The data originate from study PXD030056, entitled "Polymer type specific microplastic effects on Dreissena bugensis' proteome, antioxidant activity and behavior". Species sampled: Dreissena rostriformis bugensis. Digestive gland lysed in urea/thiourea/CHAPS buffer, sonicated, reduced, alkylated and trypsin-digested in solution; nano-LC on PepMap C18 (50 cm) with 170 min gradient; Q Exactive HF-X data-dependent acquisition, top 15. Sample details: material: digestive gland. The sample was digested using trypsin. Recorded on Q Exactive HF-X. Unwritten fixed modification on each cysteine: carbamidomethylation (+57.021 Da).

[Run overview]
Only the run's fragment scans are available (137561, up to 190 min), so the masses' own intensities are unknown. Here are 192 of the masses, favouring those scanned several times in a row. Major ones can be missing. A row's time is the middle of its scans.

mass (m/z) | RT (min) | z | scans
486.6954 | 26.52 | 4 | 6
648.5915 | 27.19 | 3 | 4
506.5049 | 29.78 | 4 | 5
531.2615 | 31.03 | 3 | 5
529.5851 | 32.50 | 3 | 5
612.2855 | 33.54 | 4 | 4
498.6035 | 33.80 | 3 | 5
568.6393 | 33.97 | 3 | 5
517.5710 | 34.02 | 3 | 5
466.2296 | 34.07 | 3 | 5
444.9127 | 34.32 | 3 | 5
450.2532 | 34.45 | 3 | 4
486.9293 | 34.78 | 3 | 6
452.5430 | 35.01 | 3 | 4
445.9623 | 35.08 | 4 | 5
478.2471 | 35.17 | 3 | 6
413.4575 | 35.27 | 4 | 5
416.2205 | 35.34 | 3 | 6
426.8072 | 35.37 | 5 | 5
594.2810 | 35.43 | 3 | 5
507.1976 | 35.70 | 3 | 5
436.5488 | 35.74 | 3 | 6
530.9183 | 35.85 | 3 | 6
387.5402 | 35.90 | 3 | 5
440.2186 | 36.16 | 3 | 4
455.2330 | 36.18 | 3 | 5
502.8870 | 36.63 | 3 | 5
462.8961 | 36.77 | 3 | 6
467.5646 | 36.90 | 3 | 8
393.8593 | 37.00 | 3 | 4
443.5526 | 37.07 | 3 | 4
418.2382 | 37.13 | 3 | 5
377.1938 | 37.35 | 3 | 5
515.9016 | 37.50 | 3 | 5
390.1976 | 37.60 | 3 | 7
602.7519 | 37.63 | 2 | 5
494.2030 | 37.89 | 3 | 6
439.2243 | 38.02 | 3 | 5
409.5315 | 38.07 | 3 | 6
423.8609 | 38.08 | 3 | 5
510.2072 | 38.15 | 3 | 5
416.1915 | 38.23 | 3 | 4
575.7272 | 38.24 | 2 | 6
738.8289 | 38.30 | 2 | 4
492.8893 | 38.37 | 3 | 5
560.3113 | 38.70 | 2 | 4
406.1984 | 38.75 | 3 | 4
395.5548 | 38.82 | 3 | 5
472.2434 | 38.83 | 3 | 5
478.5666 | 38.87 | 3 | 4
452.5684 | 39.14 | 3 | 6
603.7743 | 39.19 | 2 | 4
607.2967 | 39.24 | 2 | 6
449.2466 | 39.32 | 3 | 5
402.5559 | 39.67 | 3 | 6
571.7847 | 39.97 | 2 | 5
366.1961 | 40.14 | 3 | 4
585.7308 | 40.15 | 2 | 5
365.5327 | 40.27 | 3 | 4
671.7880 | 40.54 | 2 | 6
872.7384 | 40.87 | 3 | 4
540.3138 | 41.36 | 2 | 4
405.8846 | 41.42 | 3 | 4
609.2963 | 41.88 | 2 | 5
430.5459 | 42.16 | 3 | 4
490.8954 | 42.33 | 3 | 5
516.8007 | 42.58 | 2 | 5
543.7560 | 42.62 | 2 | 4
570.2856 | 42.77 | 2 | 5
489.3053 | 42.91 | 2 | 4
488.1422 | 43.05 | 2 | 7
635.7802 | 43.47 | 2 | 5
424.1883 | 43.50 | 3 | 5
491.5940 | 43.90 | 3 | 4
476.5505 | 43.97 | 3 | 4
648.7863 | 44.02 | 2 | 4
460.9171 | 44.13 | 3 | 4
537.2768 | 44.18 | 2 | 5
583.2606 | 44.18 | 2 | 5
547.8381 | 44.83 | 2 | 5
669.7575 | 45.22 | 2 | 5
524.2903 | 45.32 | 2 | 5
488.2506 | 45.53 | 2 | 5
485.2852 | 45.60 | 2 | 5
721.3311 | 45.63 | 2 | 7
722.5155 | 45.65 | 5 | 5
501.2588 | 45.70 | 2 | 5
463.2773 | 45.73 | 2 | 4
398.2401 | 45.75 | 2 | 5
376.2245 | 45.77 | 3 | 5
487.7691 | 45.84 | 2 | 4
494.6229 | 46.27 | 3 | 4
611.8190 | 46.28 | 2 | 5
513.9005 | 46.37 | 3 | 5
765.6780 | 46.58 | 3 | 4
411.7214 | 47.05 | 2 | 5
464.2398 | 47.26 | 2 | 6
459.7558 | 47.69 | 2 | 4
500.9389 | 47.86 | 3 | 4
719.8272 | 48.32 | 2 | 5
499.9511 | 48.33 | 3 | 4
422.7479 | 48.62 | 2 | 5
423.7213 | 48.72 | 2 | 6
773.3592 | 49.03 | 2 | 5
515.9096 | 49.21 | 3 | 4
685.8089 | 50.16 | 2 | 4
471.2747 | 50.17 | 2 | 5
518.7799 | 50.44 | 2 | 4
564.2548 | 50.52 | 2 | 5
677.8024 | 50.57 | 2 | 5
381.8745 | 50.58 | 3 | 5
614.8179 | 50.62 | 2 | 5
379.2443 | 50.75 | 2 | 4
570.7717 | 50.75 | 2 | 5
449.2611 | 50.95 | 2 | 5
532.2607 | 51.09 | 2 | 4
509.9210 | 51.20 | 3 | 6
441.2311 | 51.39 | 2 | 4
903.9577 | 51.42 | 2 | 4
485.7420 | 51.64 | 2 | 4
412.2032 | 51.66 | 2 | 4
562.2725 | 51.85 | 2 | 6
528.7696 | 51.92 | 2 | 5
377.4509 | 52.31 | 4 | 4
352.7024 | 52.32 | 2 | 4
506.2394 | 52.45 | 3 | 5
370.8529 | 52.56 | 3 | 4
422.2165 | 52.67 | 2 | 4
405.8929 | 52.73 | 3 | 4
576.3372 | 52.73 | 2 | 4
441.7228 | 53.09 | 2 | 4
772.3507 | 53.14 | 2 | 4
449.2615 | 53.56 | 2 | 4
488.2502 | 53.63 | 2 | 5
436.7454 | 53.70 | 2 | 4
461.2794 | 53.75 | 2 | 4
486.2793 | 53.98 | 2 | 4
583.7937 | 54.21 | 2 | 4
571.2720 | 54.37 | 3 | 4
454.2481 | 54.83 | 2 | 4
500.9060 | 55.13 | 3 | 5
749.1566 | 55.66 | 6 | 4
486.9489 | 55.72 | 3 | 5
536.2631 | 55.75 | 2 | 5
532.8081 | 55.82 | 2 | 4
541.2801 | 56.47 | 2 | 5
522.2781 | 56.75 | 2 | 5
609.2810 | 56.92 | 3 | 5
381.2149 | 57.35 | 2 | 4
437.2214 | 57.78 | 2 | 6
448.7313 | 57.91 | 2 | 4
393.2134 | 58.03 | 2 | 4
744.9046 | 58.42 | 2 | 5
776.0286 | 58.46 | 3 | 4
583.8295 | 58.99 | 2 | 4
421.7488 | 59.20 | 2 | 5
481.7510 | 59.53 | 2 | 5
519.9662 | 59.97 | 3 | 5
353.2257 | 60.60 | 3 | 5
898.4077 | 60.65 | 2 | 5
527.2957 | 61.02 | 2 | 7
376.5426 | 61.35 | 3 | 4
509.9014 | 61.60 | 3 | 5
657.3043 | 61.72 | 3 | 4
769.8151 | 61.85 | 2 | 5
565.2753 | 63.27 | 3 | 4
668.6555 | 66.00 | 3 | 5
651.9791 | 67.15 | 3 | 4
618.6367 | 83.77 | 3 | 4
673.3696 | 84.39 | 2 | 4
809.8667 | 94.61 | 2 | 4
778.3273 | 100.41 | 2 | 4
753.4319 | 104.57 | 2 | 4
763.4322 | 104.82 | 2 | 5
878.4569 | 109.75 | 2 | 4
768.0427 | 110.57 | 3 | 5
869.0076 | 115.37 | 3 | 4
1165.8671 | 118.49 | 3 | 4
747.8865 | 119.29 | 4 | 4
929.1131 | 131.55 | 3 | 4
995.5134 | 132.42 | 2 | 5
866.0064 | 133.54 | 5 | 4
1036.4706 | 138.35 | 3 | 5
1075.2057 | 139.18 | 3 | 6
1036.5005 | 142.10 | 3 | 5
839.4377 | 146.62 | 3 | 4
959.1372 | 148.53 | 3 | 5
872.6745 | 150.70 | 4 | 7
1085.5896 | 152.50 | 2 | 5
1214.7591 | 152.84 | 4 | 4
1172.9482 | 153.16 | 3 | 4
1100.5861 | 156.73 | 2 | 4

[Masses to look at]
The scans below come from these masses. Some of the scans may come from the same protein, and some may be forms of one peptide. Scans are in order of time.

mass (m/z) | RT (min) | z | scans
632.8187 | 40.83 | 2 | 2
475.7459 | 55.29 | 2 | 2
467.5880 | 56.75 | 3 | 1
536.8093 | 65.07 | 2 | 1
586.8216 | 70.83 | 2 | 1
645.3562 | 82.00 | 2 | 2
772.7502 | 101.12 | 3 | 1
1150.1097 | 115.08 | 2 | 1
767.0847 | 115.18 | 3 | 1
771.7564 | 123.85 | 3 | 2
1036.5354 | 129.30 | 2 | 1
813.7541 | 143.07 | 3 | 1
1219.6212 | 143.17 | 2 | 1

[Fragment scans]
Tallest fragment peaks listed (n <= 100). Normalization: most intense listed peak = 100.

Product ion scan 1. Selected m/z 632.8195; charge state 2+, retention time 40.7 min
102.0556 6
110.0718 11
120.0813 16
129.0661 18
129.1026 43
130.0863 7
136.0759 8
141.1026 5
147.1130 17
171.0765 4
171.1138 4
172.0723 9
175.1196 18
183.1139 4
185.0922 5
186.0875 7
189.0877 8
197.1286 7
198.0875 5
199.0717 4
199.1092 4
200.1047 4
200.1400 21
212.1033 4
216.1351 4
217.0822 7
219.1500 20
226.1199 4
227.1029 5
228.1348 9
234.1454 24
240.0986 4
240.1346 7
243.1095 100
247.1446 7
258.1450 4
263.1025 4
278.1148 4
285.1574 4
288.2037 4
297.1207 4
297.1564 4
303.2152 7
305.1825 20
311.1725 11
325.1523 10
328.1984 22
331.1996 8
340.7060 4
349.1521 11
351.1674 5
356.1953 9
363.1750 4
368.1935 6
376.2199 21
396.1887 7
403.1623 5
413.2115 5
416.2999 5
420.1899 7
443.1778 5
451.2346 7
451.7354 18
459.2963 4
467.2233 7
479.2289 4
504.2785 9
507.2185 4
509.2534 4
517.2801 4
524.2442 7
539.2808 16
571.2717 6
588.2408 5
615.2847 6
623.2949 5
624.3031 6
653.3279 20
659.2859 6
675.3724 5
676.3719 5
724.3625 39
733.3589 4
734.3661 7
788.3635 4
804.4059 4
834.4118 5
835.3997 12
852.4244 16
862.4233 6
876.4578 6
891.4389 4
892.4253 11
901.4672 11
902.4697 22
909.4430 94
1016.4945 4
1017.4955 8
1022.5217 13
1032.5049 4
Top candidate: AGNLGQANYAASK
ID confidence: 99%
Fragment annotation: b3 = 243.11, y9 = 909.44, y1-H2O = 129.10, y7 = 724.36, y2 = 234.15, a4 = 328.20, int NL-CO = 200.14, y4 = 376.22, y3 = 305.18, y6 = 653.33, b2 = 129.07, y1 = 147.11, y5 = 539.28, y8 = 852.42, y10 = 1022.52, y8-NH3 = 835.40, y9-NH3 = 892.43, int ANY = 349.15, int GN = 172.07, int NL = 228.13, b4 = 356.20, imm(Y) = 136.08, y1-NH3 = 130.09, b5-NH3 = 396.19, int ANYA = 420.19, b6-NH3 = 524.24, int GQ = 186.09, precursor-NH3++ = 624.30, y8-H2O = 834.41, b5 = 413.21, int GNL = 285.16, y2-H2O = 216.14, int NY = 278.11, y9-H2O = 891.44, int LG = 171.11, int QA = 200.10
Apparently also in the isolation window: VFDPETDKPSK (2+, m/z 631.81): b2 = 247.14, y3 = 331.20, y4 = 459.30, y6 = 675.37, y7 = 804.41, y8 = 901.47, y9 = 1016.49

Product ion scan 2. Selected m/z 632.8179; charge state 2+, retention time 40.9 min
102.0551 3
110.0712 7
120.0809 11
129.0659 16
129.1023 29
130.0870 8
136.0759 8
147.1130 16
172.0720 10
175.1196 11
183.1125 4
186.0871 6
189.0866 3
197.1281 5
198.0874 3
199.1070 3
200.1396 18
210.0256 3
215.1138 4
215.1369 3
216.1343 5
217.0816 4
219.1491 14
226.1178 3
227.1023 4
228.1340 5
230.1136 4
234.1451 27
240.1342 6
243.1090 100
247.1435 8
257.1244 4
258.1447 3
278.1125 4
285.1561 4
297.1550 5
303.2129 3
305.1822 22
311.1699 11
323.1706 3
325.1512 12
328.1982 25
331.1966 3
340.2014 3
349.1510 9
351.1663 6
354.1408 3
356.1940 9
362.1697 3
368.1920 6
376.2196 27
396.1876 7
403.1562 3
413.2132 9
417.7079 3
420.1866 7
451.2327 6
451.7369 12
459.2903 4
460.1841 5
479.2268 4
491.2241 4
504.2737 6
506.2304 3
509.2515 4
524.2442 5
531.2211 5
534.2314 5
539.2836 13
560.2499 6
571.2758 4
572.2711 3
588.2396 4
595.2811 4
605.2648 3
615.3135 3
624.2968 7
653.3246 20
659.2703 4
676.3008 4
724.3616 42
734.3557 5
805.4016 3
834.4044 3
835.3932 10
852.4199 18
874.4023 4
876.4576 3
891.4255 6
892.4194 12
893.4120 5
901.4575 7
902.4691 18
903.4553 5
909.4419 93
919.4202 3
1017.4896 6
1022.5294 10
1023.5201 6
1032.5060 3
Same precursor as scan 1 and at about the same time. The peaks in common include that scan's y3, y4, y5, y6, y7, y8, y9 and y10.
Top candidate: AGNLGQANYAASK
ID confidence: 99%
Fragment annotation: b3 = 243.11, y9 = 909.44, y7 = 724.36, y1-H2O = 129.10, y2 = 234.15, y4 = 376.22, a4 = 328.20, y3 = 305.18, y6 = 653.32, int NL-CO = 200.14, y8 = 852.42, b2 = 129.07, y1 = 147.11, y5 = 539.28, y9-NH3 = 892.42, y8-NH3 = 835.39, y10 = 1022.53, int GN = 172.07, b4 = 356.19, int ANY = 349.15, b5 = 413.21, y1-NH3 = 130.09, imm(Y) = 136.08, b5-NH3 = 396.19, int ANYA = 420.19, int GQ = 186.09, y9-H2O = 891.43, y2-H2O = 216.13, b6-NH3 = 524.24, int NL = 228.13, int AAS = 230.11, a3 = 215.11, int NY = 278.11, int GNL = 285.16, int GQA = 257.12, b7-NH3 = 595.28, y8-H2O = 834.40, y8-H2O++ = 417.71
Apparently also in the isolation window: VFDPETDKPSK (2+, m/z 631.81): b2 = 247.14, y3 = 331.20, b3 = 362.17, y4 = 459.29, y8 = 901.46

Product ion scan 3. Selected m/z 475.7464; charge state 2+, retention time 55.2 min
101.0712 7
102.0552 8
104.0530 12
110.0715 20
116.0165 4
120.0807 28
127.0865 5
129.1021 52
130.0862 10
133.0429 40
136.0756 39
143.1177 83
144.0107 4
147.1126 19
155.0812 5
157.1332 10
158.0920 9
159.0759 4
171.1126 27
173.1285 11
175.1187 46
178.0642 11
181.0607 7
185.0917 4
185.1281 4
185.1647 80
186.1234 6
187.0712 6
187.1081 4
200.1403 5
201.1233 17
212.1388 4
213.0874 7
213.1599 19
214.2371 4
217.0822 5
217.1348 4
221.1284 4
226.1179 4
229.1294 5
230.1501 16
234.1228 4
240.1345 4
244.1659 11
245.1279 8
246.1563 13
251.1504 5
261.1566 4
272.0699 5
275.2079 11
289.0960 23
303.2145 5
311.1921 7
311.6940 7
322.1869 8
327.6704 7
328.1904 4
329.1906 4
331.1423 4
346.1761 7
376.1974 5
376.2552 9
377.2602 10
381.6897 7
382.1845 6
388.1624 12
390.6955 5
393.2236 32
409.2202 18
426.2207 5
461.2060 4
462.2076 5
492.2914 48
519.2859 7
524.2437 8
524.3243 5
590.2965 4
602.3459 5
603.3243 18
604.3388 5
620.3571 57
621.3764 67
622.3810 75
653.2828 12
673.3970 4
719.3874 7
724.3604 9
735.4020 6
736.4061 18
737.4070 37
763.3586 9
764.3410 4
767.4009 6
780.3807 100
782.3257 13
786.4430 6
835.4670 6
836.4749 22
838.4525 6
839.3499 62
Top candidate: AVCQVFAR
ID confidence: 99%
Fragment annotation: y6 = 780.38, a2 = 143.12, y5 = 620.36, y4 = 492.29, y1 = 175.12, imm(C(cam)) = 133.04, y3 = 393.22, imm(F) = 120.08, b2 = 171.11, y5-NH3 = 603.32, y2 = 246.16, int VCQ = 388.16, y1-NH3 = 158.09, y6-NH3 = 763.36, imm(Q) = 101.07, y6-NH3++ = 382.18, y6++ = 390.70, y3-NH3 = 376.20, y2-NH3 = 229.13, b3 = 331.14

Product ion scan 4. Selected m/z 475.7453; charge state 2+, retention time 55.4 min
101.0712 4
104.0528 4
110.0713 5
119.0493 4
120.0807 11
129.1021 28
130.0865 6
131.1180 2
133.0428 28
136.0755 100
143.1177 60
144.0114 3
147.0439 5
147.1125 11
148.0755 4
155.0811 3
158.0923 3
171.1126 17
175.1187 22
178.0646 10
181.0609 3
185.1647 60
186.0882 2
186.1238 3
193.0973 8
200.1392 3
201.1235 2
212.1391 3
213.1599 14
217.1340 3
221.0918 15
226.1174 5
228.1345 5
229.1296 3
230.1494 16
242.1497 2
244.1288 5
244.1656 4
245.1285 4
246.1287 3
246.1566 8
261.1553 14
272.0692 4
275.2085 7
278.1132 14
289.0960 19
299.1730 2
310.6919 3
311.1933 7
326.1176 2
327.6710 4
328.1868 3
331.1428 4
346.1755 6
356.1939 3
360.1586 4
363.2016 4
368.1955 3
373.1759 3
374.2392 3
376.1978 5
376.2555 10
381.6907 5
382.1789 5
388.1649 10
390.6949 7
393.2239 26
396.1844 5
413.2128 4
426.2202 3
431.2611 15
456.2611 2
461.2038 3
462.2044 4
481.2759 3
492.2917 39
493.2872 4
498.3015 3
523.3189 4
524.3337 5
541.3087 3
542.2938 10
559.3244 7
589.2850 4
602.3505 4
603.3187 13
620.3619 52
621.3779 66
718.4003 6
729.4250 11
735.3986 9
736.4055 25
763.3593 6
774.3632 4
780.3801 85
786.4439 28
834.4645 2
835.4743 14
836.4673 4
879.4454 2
The same precursor as scan 3 and at about the same time. The peaks in common include scan 3's b2, b3, y1, y2, y3, y4, y6 and y6++.
Top candidate: AVCQVFAR
ID confidence: 99%
Fragment annotation: y6 = 780.38, a2 = 143.12, y4 = 492.29, imm(C(cam)) = 133.04, y3 = 393.22, y1 = 175.12, b2 = 171.11, y5-NH3 = 603.32, imm(F) = 120.08, int VCQ = 388.16, y2 = 246.16, y6++ = 390.69, y6-NH3 = 763.36, y6-NH3++ = 382.18, y3-NH3 = 376.20, imm(Q) = 101.07, b3 = 331.14, y2-NH3 = 229.13, y1-NH3 = 158.09, y7 = 879.45

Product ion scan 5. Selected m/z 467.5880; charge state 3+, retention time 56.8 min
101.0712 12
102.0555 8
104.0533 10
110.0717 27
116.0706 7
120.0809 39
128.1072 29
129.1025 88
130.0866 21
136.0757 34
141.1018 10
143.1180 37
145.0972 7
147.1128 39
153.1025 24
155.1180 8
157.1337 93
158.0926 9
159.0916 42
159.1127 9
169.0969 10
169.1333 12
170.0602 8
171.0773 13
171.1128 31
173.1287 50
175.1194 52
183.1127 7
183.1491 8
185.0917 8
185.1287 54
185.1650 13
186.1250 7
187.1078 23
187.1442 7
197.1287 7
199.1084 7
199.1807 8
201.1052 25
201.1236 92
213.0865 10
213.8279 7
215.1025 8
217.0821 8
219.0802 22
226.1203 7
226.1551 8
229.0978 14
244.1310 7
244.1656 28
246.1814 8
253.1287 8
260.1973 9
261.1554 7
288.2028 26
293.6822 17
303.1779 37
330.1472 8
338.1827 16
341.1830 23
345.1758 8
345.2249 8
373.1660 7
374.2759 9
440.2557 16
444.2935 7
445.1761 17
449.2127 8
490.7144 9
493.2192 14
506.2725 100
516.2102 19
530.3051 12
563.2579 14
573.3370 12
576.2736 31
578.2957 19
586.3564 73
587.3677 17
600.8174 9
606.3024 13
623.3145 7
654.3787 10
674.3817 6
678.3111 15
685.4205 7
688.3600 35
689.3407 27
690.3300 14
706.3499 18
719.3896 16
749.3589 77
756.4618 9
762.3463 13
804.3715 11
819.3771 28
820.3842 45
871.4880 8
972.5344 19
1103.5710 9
Top candidate: VTPMTDAVPDKVK
ID confidence: 99%
Fragment annotation: b2 = 201.12, y1-H2O = 129.10, y5 = 586.36, a2 = 173.13, y1 = 147.11, y1-NH3 = 130.09, y9 = 972.53, y5++ = 293.68, imm(M) = 104.05, y10 = 1103.57, y3 = 374.28, y11++ = 600.82, y7 = 756.46, y2 = 246.18, y8 = 871.49, y6 = 685.42, b2-H2O = 183.11

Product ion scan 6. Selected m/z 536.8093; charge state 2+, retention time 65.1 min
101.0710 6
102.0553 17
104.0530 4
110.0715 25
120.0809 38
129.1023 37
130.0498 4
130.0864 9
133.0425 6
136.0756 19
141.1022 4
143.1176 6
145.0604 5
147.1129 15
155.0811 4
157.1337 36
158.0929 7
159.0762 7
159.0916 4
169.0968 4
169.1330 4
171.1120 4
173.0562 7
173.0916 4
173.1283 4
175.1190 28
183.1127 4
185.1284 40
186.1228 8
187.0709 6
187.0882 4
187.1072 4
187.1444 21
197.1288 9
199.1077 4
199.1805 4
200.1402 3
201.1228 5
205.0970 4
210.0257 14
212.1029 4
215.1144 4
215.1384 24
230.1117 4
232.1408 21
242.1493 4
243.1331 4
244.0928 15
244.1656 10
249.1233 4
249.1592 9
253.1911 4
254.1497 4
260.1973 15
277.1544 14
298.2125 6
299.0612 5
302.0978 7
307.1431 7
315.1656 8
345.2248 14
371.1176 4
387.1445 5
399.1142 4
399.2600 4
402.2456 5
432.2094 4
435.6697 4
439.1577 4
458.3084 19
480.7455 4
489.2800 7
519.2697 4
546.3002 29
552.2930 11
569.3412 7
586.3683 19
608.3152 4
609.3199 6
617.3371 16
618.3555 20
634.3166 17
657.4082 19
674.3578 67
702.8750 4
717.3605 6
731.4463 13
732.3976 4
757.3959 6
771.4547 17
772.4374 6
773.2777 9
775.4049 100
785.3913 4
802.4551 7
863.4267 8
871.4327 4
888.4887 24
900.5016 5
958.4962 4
Top candidate: ALITGAGSGIGR
ID confidence: 99%
Fragment annotation: y9 = 775.40, y8 = 674.36, b2 = 185.13, a2 = 157.13, y6 = 546.30, y1 = 175.12, y10 = 888.49, y2 = 232.14, y7 = 617.34, y3 = 345.22, int GSGI = 315.17, y1-NH3 = 158.09, y5 = 489.28, y9-H2O = 757.40, b3 = 298.21, y4 = 402.25, b4 = 399.26, y2-NH3 = 215.11, int TGA-H2O = 212.10, int TGA = 230.11

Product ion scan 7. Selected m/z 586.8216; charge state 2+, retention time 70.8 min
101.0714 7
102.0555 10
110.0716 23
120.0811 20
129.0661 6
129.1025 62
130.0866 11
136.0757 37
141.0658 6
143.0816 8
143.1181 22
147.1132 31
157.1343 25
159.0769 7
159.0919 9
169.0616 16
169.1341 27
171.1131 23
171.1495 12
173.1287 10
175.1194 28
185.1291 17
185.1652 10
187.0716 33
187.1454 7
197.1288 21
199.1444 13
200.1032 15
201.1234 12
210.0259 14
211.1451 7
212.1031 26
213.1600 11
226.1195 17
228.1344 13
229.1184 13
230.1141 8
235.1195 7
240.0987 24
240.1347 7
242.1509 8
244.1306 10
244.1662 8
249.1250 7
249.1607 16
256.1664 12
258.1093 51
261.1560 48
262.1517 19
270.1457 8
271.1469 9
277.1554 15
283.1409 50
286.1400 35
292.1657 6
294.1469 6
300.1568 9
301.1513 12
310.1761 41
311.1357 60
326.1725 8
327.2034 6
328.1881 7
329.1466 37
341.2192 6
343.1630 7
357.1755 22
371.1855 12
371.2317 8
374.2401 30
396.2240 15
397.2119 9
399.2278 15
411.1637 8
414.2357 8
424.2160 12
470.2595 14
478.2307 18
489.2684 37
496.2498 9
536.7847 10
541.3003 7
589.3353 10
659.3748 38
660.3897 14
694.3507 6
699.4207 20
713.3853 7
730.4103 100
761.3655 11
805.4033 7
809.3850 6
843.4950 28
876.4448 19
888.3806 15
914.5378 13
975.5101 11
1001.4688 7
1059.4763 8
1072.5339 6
Top candidate: EGAAIAAVDLNK via the M+1 peak
ID confidence: 99%
Fragment annotation: y7 = 730.41, y1-H2O = 129.10, b4-H2O = 311.14, b3 = 258.11, y2 = 261.16, y6 = 659.37, y4 = 489.27, b4 = 329.15, int AVD = 286.14, b2 = 187.07, y1 = 147.11, y3 = 374.24, y8 = 843.50, b3-H2O = 240.10, int AAVD = 357.18, b2-H2O = 169.06, int GAA = 200.10, int AVDL = 399.23, y9 = 914.54, a4 = 301.15, int AAI = 256.17, b5-H2O = 424.22, y1-NH3 = 130.09, a1 = 102.06, y2-NH3 = 244.13, a3 = 230.11, int AAV = 242.15, y7-NH3 = 713.39, int VDL = 328.19, a2 = 159.08, int DLN = 343.16, int AAIA = 327.20

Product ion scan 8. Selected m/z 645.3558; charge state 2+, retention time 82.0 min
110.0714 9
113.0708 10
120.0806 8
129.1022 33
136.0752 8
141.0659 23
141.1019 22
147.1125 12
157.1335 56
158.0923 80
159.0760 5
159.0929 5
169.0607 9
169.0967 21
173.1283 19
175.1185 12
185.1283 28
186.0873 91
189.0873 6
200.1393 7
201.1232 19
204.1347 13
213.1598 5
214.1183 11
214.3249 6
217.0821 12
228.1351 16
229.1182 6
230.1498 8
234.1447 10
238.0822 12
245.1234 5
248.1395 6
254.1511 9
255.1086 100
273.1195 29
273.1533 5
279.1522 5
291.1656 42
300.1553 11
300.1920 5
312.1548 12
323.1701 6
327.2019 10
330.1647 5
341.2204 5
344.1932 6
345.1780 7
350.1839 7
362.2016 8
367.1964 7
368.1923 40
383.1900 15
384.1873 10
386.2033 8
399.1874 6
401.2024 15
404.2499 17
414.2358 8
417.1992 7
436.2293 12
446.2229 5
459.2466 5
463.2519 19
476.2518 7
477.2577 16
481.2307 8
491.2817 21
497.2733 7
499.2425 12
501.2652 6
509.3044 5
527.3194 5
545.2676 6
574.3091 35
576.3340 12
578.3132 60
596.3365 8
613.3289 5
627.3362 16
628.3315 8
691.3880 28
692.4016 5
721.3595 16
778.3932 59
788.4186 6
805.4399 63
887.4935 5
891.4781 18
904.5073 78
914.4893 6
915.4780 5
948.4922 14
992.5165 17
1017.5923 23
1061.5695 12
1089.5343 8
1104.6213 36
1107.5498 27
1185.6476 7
Top candidate: NASIVNISSISGK
ID confidence: 99%
Fragment annotation: b3-H2O = 255.11, b2 = 186.09, a2 = 158.09, y9 = 904.51, y8 = 805.44, y6 = 578.31, y3 = 291.17, b4-H2O = 368.19, y11 = 1104.62, y1-H2O = 129.10, b3 = 273.12, int AS-H2O = 141.07, y10 = 1017.59, y5 = 491.28, int SI = 201.12, int SI-CO = 173.13, y4 = 404.25, int NI = 228.14, y2 = 204.13, y1 = 147.11, int VN = 214.12, int IVN = 327.20, b2-NH3 = 169.06, int SIVN = 414.24, b4 = 386.20, int NI-CO = 200.14, int SISG = 345.18, y8-NH3 = 788.42, a3 = 245.12, y3-H2O = 273.15, int AS = 159.08, int IV = 213.16, int SIV = 300.19, y10++ = 509.30
Apparently also in the isolation window: ALDTISDLTQSK (2+, m/z 646.34): b2 = 185.13, y2 = 234.14, b3 = 300.16, y3 = 362.20, b4 = 401.20, y4 = 463.25, y5 = 576.33, y7 = 778.39, y8 = 891.48, y10 = 1107.55

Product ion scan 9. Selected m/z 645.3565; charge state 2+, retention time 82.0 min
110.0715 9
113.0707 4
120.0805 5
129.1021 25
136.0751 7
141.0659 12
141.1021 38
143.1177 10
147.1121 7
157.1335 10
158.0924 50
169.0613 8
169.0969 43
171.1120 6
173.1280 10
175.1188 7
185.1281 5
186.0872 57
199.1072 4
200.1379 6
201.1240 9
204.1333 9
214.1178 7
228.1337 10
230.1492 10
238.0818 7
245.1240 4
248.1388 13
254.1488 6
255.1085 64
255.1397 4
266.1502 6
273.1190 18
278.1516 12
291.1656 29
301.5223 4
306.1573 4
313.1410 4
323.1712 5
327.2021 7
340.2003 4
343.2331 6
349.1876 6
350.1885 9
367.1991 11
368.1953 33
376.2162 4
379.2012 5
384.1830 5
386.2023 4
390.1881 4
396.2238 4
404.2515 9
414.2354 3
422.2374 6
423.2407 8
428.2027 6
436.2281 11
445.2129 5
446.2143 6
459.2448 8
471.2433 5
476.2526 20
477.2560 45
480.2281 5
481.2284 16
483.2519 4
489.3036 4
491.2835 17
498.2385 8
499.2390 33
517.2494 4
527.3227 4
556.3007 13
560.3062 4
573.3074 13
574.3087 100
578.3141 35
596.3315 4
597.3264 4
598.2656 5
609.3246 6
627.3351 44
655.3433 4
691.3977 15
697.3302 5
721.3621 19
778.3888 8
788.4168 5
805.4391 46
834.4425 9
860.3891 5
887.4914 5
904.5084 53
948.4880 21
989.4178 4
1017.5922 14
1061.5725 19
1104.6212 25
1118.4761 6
Same precursor as scan 8 and at about the same time. The peaks in common include scan 8's y3, y4, y5, y6, y8, y9, y10 and y11.
Top candidate: NASIVNISSISGK
ID confidence: 99%
Fragment annotation: b3-H2O = 255.11, b2 = 186.09, y9 = 904.51, a2 = 158.09, y8 = 805.44, y6 = 578.31, b4-H2O = 368.20, y3 = 291.17, y11 = 1104.62, y1-H2O = 129.10, b3 = 273.12, y5 = 491.28, y7 = 691.40, y10 = 1017.59, y4 = 404.25, y2 = 204.13, b2-NH3 = 169.06, y1 = 147.11, int IVN = 327.20, y8-NH3 = 788.42, a3 = 245.12, b4 = 386.20, y6-H2O = 560.31, int SIVN = 414.24

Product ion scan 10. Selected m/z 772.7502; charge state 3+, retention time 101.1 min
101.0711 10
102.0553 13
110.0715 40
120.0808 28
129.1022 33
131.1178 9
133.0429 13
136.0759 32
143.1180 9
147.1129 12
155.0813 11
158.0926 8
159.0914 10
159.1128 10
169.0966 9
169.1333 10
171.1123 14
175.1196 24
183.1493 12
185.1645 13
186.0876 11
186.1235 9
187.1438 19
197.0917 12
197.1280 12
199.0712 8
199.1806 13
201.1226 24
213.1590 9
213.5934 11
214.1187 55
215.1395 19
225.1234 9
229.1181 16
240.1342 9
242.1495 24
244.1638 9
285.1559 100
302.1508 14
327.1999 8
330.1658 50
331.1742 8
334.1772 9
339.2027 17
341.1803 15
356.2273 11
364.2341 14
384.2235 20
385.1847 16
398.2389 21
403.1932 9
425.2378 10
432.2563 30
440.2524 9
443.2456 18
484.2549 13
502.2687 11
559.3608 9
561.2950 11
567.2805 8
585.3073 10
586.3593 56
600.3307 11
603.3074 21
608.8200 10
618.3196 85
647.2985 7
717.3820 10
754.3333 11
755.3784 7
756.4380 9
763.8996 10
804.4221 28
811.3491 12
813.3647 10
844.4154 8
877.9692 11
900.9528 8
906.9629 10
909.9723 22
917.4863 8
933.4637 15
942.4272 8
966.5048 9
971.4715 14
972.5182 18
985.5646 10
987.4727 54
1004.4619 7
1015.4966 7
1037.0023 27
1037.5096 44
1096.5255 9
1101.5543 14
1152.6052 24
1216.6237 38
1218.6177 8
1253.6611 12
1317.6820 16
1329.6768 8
Top candidate: VNAVLPGFTVTPM(+15.99)TDAVPDKVK via the M+1 peak
ID confidence: 85%
Also possible: VNAVLPGFTVTP(+15.99)MTDAVPDKVK via the M+1 peak, probability 5%
These differ only in where the modification sits.
Fragment annotation under the best match: b3 = 285.16, y5 = 586.36, b2 = 214.12, y11 = 1216.62, y1-H2O = 129.10, imm(F) = 120.08, y17++ = 909.97, int NAVL = 398.24, b4 = 384.22, y9 = 972.52, y12 = 1317.68, int PDK = 341.18, int PGF = 302.15, y10-H2O = 1101.55, b2-NH3 = 197.09, y1 = 147.11, a4 = 356.23, y17-CH4SO++ = 877.97, int PGFTV = 502.27, y11++ = 608.82, y18++ = 966.50, a2 = 186.12, int VPDK = 440.25, y17-H2O++ = 900.95

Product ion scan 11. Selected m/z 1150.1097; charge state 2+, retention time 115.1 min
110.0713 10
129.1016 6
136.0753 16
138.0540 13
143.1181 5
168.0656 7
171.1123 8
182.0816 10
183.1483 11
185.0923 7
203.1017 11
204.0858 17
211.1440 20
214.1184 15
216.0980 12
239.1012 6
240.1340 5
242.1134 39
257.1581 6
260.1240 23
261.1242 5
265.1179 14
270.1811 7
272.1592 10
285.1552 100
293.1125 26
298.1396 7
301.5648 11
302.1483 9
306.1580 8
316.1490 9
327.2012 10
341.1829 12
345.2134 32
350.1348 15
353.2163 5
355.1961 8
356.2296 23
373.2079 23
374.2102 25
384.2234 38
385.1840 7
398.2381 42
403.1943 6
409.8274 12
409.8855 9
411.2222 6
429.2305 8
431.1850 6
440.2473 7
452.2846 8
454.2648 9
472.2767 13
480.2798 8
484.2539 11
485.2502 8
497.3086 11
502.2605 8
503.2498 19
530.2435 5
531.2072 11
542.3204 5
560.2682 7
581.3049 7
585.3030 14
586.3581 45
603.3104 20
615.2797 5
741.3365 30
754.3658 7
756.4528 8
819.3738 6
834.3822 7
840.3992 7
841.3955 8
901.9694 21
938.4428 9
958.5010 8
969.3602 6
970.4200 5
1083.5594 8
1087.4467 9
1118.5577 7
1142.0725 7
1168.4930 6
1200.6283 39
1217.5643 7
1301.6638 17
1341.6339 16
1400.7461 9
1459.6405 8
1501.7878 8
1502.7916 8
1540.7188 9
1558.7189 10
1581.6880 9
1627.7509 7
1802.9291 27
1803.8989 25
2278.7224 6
Top candidate: VNAVLPGFTVTPMTDAVPDKVK
ID confidence: 90%
Fragment annotation: b3 = 285.16, y5 = 586.36, int NAVL = 398.24, y11 = 1200.63, b4 = 384.22, y17 = 1802.93, a4 = 356.23, y17++ = 901.97, int PGFTVT = 603.31, y12 = 1301.66, b2 = 214.12, y4-NH3 = 472.28, int PDK = 341.18, b5 = 497.31, y13 = 1400.75, int PGF = 302.15, y14 iso1 = 1502.79, y14 = 1501.79, b5-NH3 = 480.28, y18++ = 958.50, y7 = 756.45, int VPDK = 440.25, int PGFT = 403.19, y1-H2O = 129.10, a3 = 257.16, int PMTDAV = 615.28

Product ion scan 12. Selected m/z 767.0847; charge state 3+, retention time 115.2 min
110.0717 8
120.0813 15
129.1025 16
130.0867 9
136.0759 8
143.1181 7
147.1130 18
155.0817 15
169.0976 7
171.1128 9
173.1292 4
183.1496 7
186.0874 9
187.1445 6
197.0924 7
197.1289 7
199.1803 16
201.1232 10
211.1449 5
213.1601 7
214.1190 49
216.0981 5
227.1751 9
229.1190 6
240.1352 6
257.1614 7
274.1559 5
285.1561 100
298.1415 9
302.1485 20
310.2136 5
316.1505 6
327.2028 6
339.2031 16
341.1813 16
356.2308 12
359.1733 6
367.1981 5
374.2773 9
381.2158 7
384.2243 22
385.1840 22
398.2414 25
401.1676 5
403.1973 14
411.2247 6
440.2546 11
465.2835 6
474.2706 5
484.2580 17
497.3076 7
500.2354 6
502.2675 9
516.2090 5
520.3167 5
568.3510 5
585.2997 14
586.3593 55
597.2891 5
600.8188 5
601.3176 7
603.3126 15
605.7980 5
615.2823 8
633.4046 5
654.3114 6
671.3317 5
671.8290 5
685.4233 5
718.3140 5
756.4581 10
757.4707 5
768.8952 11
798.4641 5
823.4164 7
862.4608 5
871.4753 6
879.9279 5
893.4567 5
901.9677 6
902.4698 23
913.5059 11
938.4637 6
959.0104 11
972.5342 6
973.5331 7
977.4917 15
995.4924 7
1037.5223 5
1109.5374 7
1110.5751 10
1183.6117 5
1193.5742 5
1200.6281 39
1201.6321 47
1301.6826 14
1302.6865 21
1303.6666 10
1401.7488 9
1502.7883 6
Same neutral mass as scan 11, in a different charge state and at about the same time. Recurring here: scan 11's b3, b4, b5, y5, y7, y11, y12 and y17++.
Top candidate: VNAVLPGFTVTPMTDAVPDKVK
ID confidence: 99%
Fragment annotation: b3 = 285.16, y5 = 586.36, b2 = 214.12, y11 iso1 = 1201.63, y11 = 1200.63, int NAVL = 398.24, b4 = 384.22, y12 iso1 = 1302.69, int PGF = 302.15, y1 = 147.11, int PDK = 341.18, y1-H2O = 129.10, imm(F) = 120.08, int PGFTVT = 603.31, y12 = 1301.68, int PGFT = 403.20, a4 = 356.23, y7 = 756.46, int PGFTV = 502.27, y1-NH3 = 130.09, y3 = 374.28, int PMTDAV = 615.28, b2-NH3 = 197.09, y11++ iso1 = 601.32, b5 = 497.31, y9 iso1 = 973.53, a3 = 257.16, y9 = 972.53, y17++ = 901.97, b4-NH3 = 367.20, y6 = 685.42, y17-NH3++ = 893.46, y11++ = 600.82, int VLP = 310.21, y5-H2O = 568.35, int PMTDA = 516.21, y11-NH3 = 1183.61

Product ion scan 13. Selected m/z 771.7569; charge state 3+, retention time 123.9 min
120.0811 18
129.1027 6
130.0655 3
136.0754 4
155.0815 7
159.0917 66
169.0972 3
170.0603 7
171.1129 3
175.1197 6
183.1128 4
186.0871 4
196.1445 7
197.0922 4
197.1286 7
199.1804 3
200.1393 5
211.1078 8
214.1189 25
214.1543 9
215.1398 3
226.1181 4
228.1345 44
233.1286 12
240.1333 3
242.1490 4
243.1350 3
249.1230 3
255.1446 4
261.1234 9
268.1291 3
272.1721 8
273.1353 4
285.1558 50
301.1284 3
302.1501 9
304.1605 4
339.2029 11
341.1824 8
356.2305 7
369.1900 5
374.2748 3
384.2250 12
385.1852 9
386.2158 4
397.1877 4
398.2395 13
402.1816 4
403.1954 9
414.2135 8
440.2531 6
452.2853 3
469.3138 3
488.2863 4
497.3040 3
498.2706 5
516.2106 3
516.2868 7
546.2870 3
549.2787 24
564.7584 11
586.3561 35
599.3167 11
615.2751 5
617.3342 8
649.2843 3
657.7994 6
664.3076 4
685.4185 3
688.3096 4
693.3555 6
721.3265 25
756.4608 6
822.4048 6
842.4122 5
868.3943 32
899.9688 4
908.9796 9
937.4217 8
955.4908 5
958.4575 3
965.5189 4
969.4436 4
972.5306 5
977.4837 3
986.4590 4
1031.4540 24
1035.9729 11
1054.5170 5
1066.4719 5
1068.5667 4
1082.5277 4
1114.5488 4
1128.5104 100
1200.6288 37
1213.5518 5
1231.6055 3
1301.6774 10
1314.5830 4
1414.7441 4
Top candidate: not identified

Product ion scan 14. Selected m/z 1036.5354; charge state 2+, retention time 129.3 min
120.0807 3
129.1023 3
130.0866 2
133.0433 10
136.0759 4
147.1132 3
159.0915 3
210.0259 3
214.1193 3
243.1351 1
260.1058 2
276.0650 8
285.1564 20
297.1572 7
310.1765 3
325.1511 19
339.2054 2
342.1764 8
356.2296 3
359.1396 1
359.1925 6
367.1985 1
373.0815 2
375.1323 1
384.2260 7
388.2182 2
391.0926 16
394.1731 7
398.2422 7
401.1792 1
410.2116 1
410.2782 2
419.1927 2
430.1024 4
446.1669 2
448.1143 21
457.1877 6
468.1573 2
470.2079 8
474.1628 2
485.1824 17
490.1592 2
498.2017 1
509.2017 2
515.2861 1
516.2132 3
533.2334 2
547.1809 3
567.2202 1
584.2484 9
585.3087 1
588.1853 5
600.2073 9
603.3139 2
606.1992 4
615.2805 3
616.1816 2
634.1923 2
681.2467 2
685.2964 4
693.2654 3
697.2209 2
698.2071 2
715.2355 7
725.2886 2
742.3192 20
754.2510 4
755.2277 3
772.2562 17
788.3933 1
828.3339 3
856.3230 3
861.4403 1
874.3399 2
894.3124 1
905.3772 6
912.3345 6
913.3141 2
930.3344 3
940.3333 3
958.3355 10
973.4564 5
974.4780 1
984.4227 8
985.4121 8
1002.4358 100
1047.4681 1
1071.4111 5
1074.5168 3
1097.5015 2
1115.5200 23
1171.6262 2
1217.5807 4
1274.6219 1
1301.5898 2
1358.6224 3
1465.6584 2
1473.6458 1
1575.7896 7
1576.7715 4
Relative to scan 11, the neutral mass is about 227.15 Da lighter. The peaks in common include scan 11's b2, b3 and b4. Moved by the same mass, divided by the ion's charge: that scan's y12 to 1074.52 (y10 here), y14 to 1274.62 (y12 here), y17 to 1575.79 (y15 here), y17++ to 788.39 (y15++ here).
Top candidate: VNAVLPGFTVTPMTDAVPDK
ID confidence: 85%
Fragment annotation: b3 = 285.16, b4 = 384.23, y15 = 1575.79, y3 = 359.19, y1-H2O = 129.10, a4 = 356.23, b2 = 214.12, y10 = 1074.52, y1 = 147.11, imm(F) = 120.08, y1-NH3 = 130.09, y12 = 1274.62, y15++ = 788.39, b4-NH3 = 367.20

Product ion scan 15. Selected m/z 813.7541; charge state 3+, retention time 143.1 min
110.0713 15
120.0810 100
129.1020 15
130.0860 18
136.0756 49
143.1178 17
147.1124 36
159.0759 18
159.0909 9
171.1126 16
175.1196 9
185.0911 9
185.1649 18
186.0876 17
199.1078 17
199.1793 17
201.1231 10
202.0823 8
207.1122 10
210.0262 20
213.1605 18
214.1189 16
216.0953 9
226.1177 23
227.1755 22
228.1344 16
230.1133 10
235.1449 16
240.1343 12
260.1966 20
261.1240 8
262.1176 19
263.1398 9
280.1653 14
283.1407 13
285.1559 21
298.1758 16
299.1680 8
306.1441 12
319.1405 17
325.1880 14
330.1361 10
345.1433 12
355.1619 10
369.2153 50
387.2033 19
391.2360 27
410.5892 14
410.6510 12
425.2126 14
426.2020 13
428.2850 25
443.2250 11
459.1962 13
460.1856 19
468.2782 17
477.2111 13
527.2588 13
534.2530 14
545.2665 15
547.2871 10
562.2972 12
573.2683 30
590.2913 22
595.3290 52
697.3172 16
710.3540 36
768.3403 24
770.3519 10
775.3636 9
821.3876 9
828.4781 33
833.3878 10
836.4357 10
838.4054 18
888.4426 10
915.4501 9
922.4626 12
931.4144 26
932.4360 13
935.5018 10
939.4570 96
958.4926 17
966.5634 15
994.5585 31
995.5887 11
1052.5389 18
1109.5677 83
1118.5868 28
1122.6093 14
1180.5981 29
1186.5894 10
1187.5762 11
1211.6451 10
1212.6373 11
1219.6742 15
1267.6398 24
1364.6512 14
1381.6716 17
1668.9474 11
Top candidate: SAFNGLPTVAVNSAGITQDGFMLK via the M+1 peak
ID confidence: 99%
Fragment annotation: imm(F) = 120.08, y8 = 939.46, y10 = 1109.57, y5 = 595.33, int GLPT = 369.22, y1 = 147.11, y6 = 710.35, b6-NH3 = 573.27, y11 = 1180.60, y3 = 391.24, y12 = 1267.64, b6 = 590.29, int NGL = 285.16, y2 = 260.20, b5-NH3 = 460.19, y9 = 1052.54, b2 = 159.08, y1-NH3 = 130.09, y7 = 838.41, y13 = 1381.67, int FNG = 319.14, b10 = 958.49, int PTVAV = 468.28, int PTV = 298.18, y1-H2O = 129.10, int PTV-H2O = 280.17, y13-NH3 = 1364.65, b5-H2O = 459.20, b5 = 477.21, a6 = 562.30, b3 = 306.14, int SAG = 216.10, y7-NH3 = 821.39

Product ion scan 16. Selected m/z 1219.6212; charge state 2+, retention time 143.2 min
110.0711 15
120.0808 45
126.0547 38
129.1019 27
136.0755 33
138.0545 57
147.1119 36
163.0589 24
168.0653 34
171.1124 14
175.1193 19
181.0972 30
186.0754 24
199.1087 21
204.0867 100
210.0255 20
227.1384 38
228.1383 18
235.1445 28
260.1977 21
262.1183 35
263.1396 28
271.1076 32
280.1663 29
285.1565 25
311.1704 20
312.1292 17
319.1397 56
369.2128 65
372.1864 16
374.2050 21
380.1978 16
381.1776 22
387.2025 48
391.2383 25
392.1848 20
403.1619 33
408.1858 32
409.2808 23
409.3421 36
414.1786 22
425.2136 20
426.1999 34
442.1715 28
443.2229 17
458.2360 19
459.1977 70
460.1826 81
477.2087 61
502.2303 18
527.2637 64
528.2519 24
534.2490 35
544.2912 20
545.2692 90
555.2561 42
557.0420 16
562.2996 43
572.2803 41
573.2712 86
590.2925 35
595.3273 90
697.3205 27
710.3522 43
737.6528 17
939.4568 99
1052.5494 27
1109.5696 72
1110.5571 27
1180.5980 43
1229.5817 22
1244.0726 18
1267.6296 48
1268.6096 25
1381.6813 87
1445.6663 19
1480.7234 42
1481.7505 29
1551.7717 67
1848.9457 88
Top candidate: SAFNGLPTVAVNSAGITQDGFMLK
ID confidence: 99%
Fragment annotation: y8 = 939.46, y5 = 595.33, y18 = 1848.95, y13 = 1381.68, b6-NH3 = 573.27, b5-NH3 = 460.18, y10 = 1109.57, b5-H2O = 459.20, y15 = 1551.77, int GLPT = 369.21, b5 = 477.21, int FNG = 319.14, y12 = 1267.63, imm(F) = 120.08, y6 = 710.35, a6 = 562.30, y11 = 1180.60, y14 = 1480.72, b6-H2O = 572.28, y1 = 147.11, b6 = 590.29, int FN = 262.12, b4-NH3 = 403.16, int PT-H2O = 181.10, b16-H2O = 1481.75, y1-H2O = 129.10, y9 = 1052.55, y3 = 391.24, int NGL = 285.16, y3-NH3 = 374.21, int PT = 199.11, y2 = 260.20, int AVNS = 372.19, int GL = 171.11

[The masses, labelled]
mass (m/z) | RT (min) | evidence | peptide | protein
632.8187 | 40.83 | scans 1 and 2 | AGNLGQANYAASK | (3R)-3-hydroxyacyl-CoA dehydrogenase (A0A9D4FMR3)
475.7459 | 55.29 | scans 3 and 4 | AVCQVFAR | (3R)-3-hydroxyacyl-CoA dehydrogenase (A0A9D4FMR3)
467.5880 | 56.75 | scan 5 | VTPMTDAVPDKVK | (3R)-3-hydroxyacyl-CoA dehydrogenase (A0A9D4FMR3)
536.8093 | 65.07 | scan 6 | ALITGAGSGIGR | (3R)-3-hydroxyacyl-CoA dehydrogenase (A0A9D4FMR3)
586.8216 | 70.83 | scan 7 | EGAAIAAVDLNK via the M+1 peak | (3R)-3-hydroxyacyl-CoA dehydrogenase (A0A9D4FMR3)
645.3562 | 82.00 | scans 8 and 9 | NASIVNISSISGK | (3R)-3-hydroxyacyl-CoA dehydrogenase (A0A9D4FMR3)
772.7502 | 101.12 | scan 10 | VNAVLPGFTVTPM(+15.99)TDAVPDKVK via the M+1 peak (site uncertain) | (3R)-3-hydroxyacyl-CoA dehydrogenase (A0A9D4FMR3)
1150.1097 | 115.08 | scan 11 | VNAVLPGFTVTPMTDAVPDKVK | (3R)-3-hydroxyacyl-CoA dehydrogenase (A0A9D4FMR3)
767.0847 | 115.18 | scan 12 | VNAVLPGFTVTPMTDAVPDKVK | (3R)-3-hydroxyacyl-CoA dehydrogenase (A0A9D4FMR3)
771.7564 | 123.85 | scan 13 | unknown | -
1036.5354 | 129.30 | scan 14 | VNAVLPGFTVTPMTDAVPDK | (3R)-3-hydroxyacyl-CoA dehydrogenase (A0A9D4FMR3)
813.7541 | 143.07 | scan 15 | SAFNGLPTVAVNSAGITQDGFMLK via the M+1 peak | (3R)-3-hydroxyacyl-CoA dehydrogenase (A0A9D4FMR3)
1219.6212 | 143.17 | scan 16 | SAFNGLPTVAVNSAGITQDGFMLK | (3R)-3-hydroxyacyl-CoA dehydrogenase (A0A9D4FMR3)

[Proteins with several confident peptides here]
- Scans 1, 2, 3, 4, 5, 6, 7, 8, 9, 10, 11, 12, 14, 15 and 16: 9 peptides of (3R)-3-hydroxyacyl-CoA dehydrogenase (DPMN_154077, A0A9D4FMR3, Dreissena polymorpha). These scans cover residues 12-43, 83-106, 141-166 and 187-208 of its 254 residues.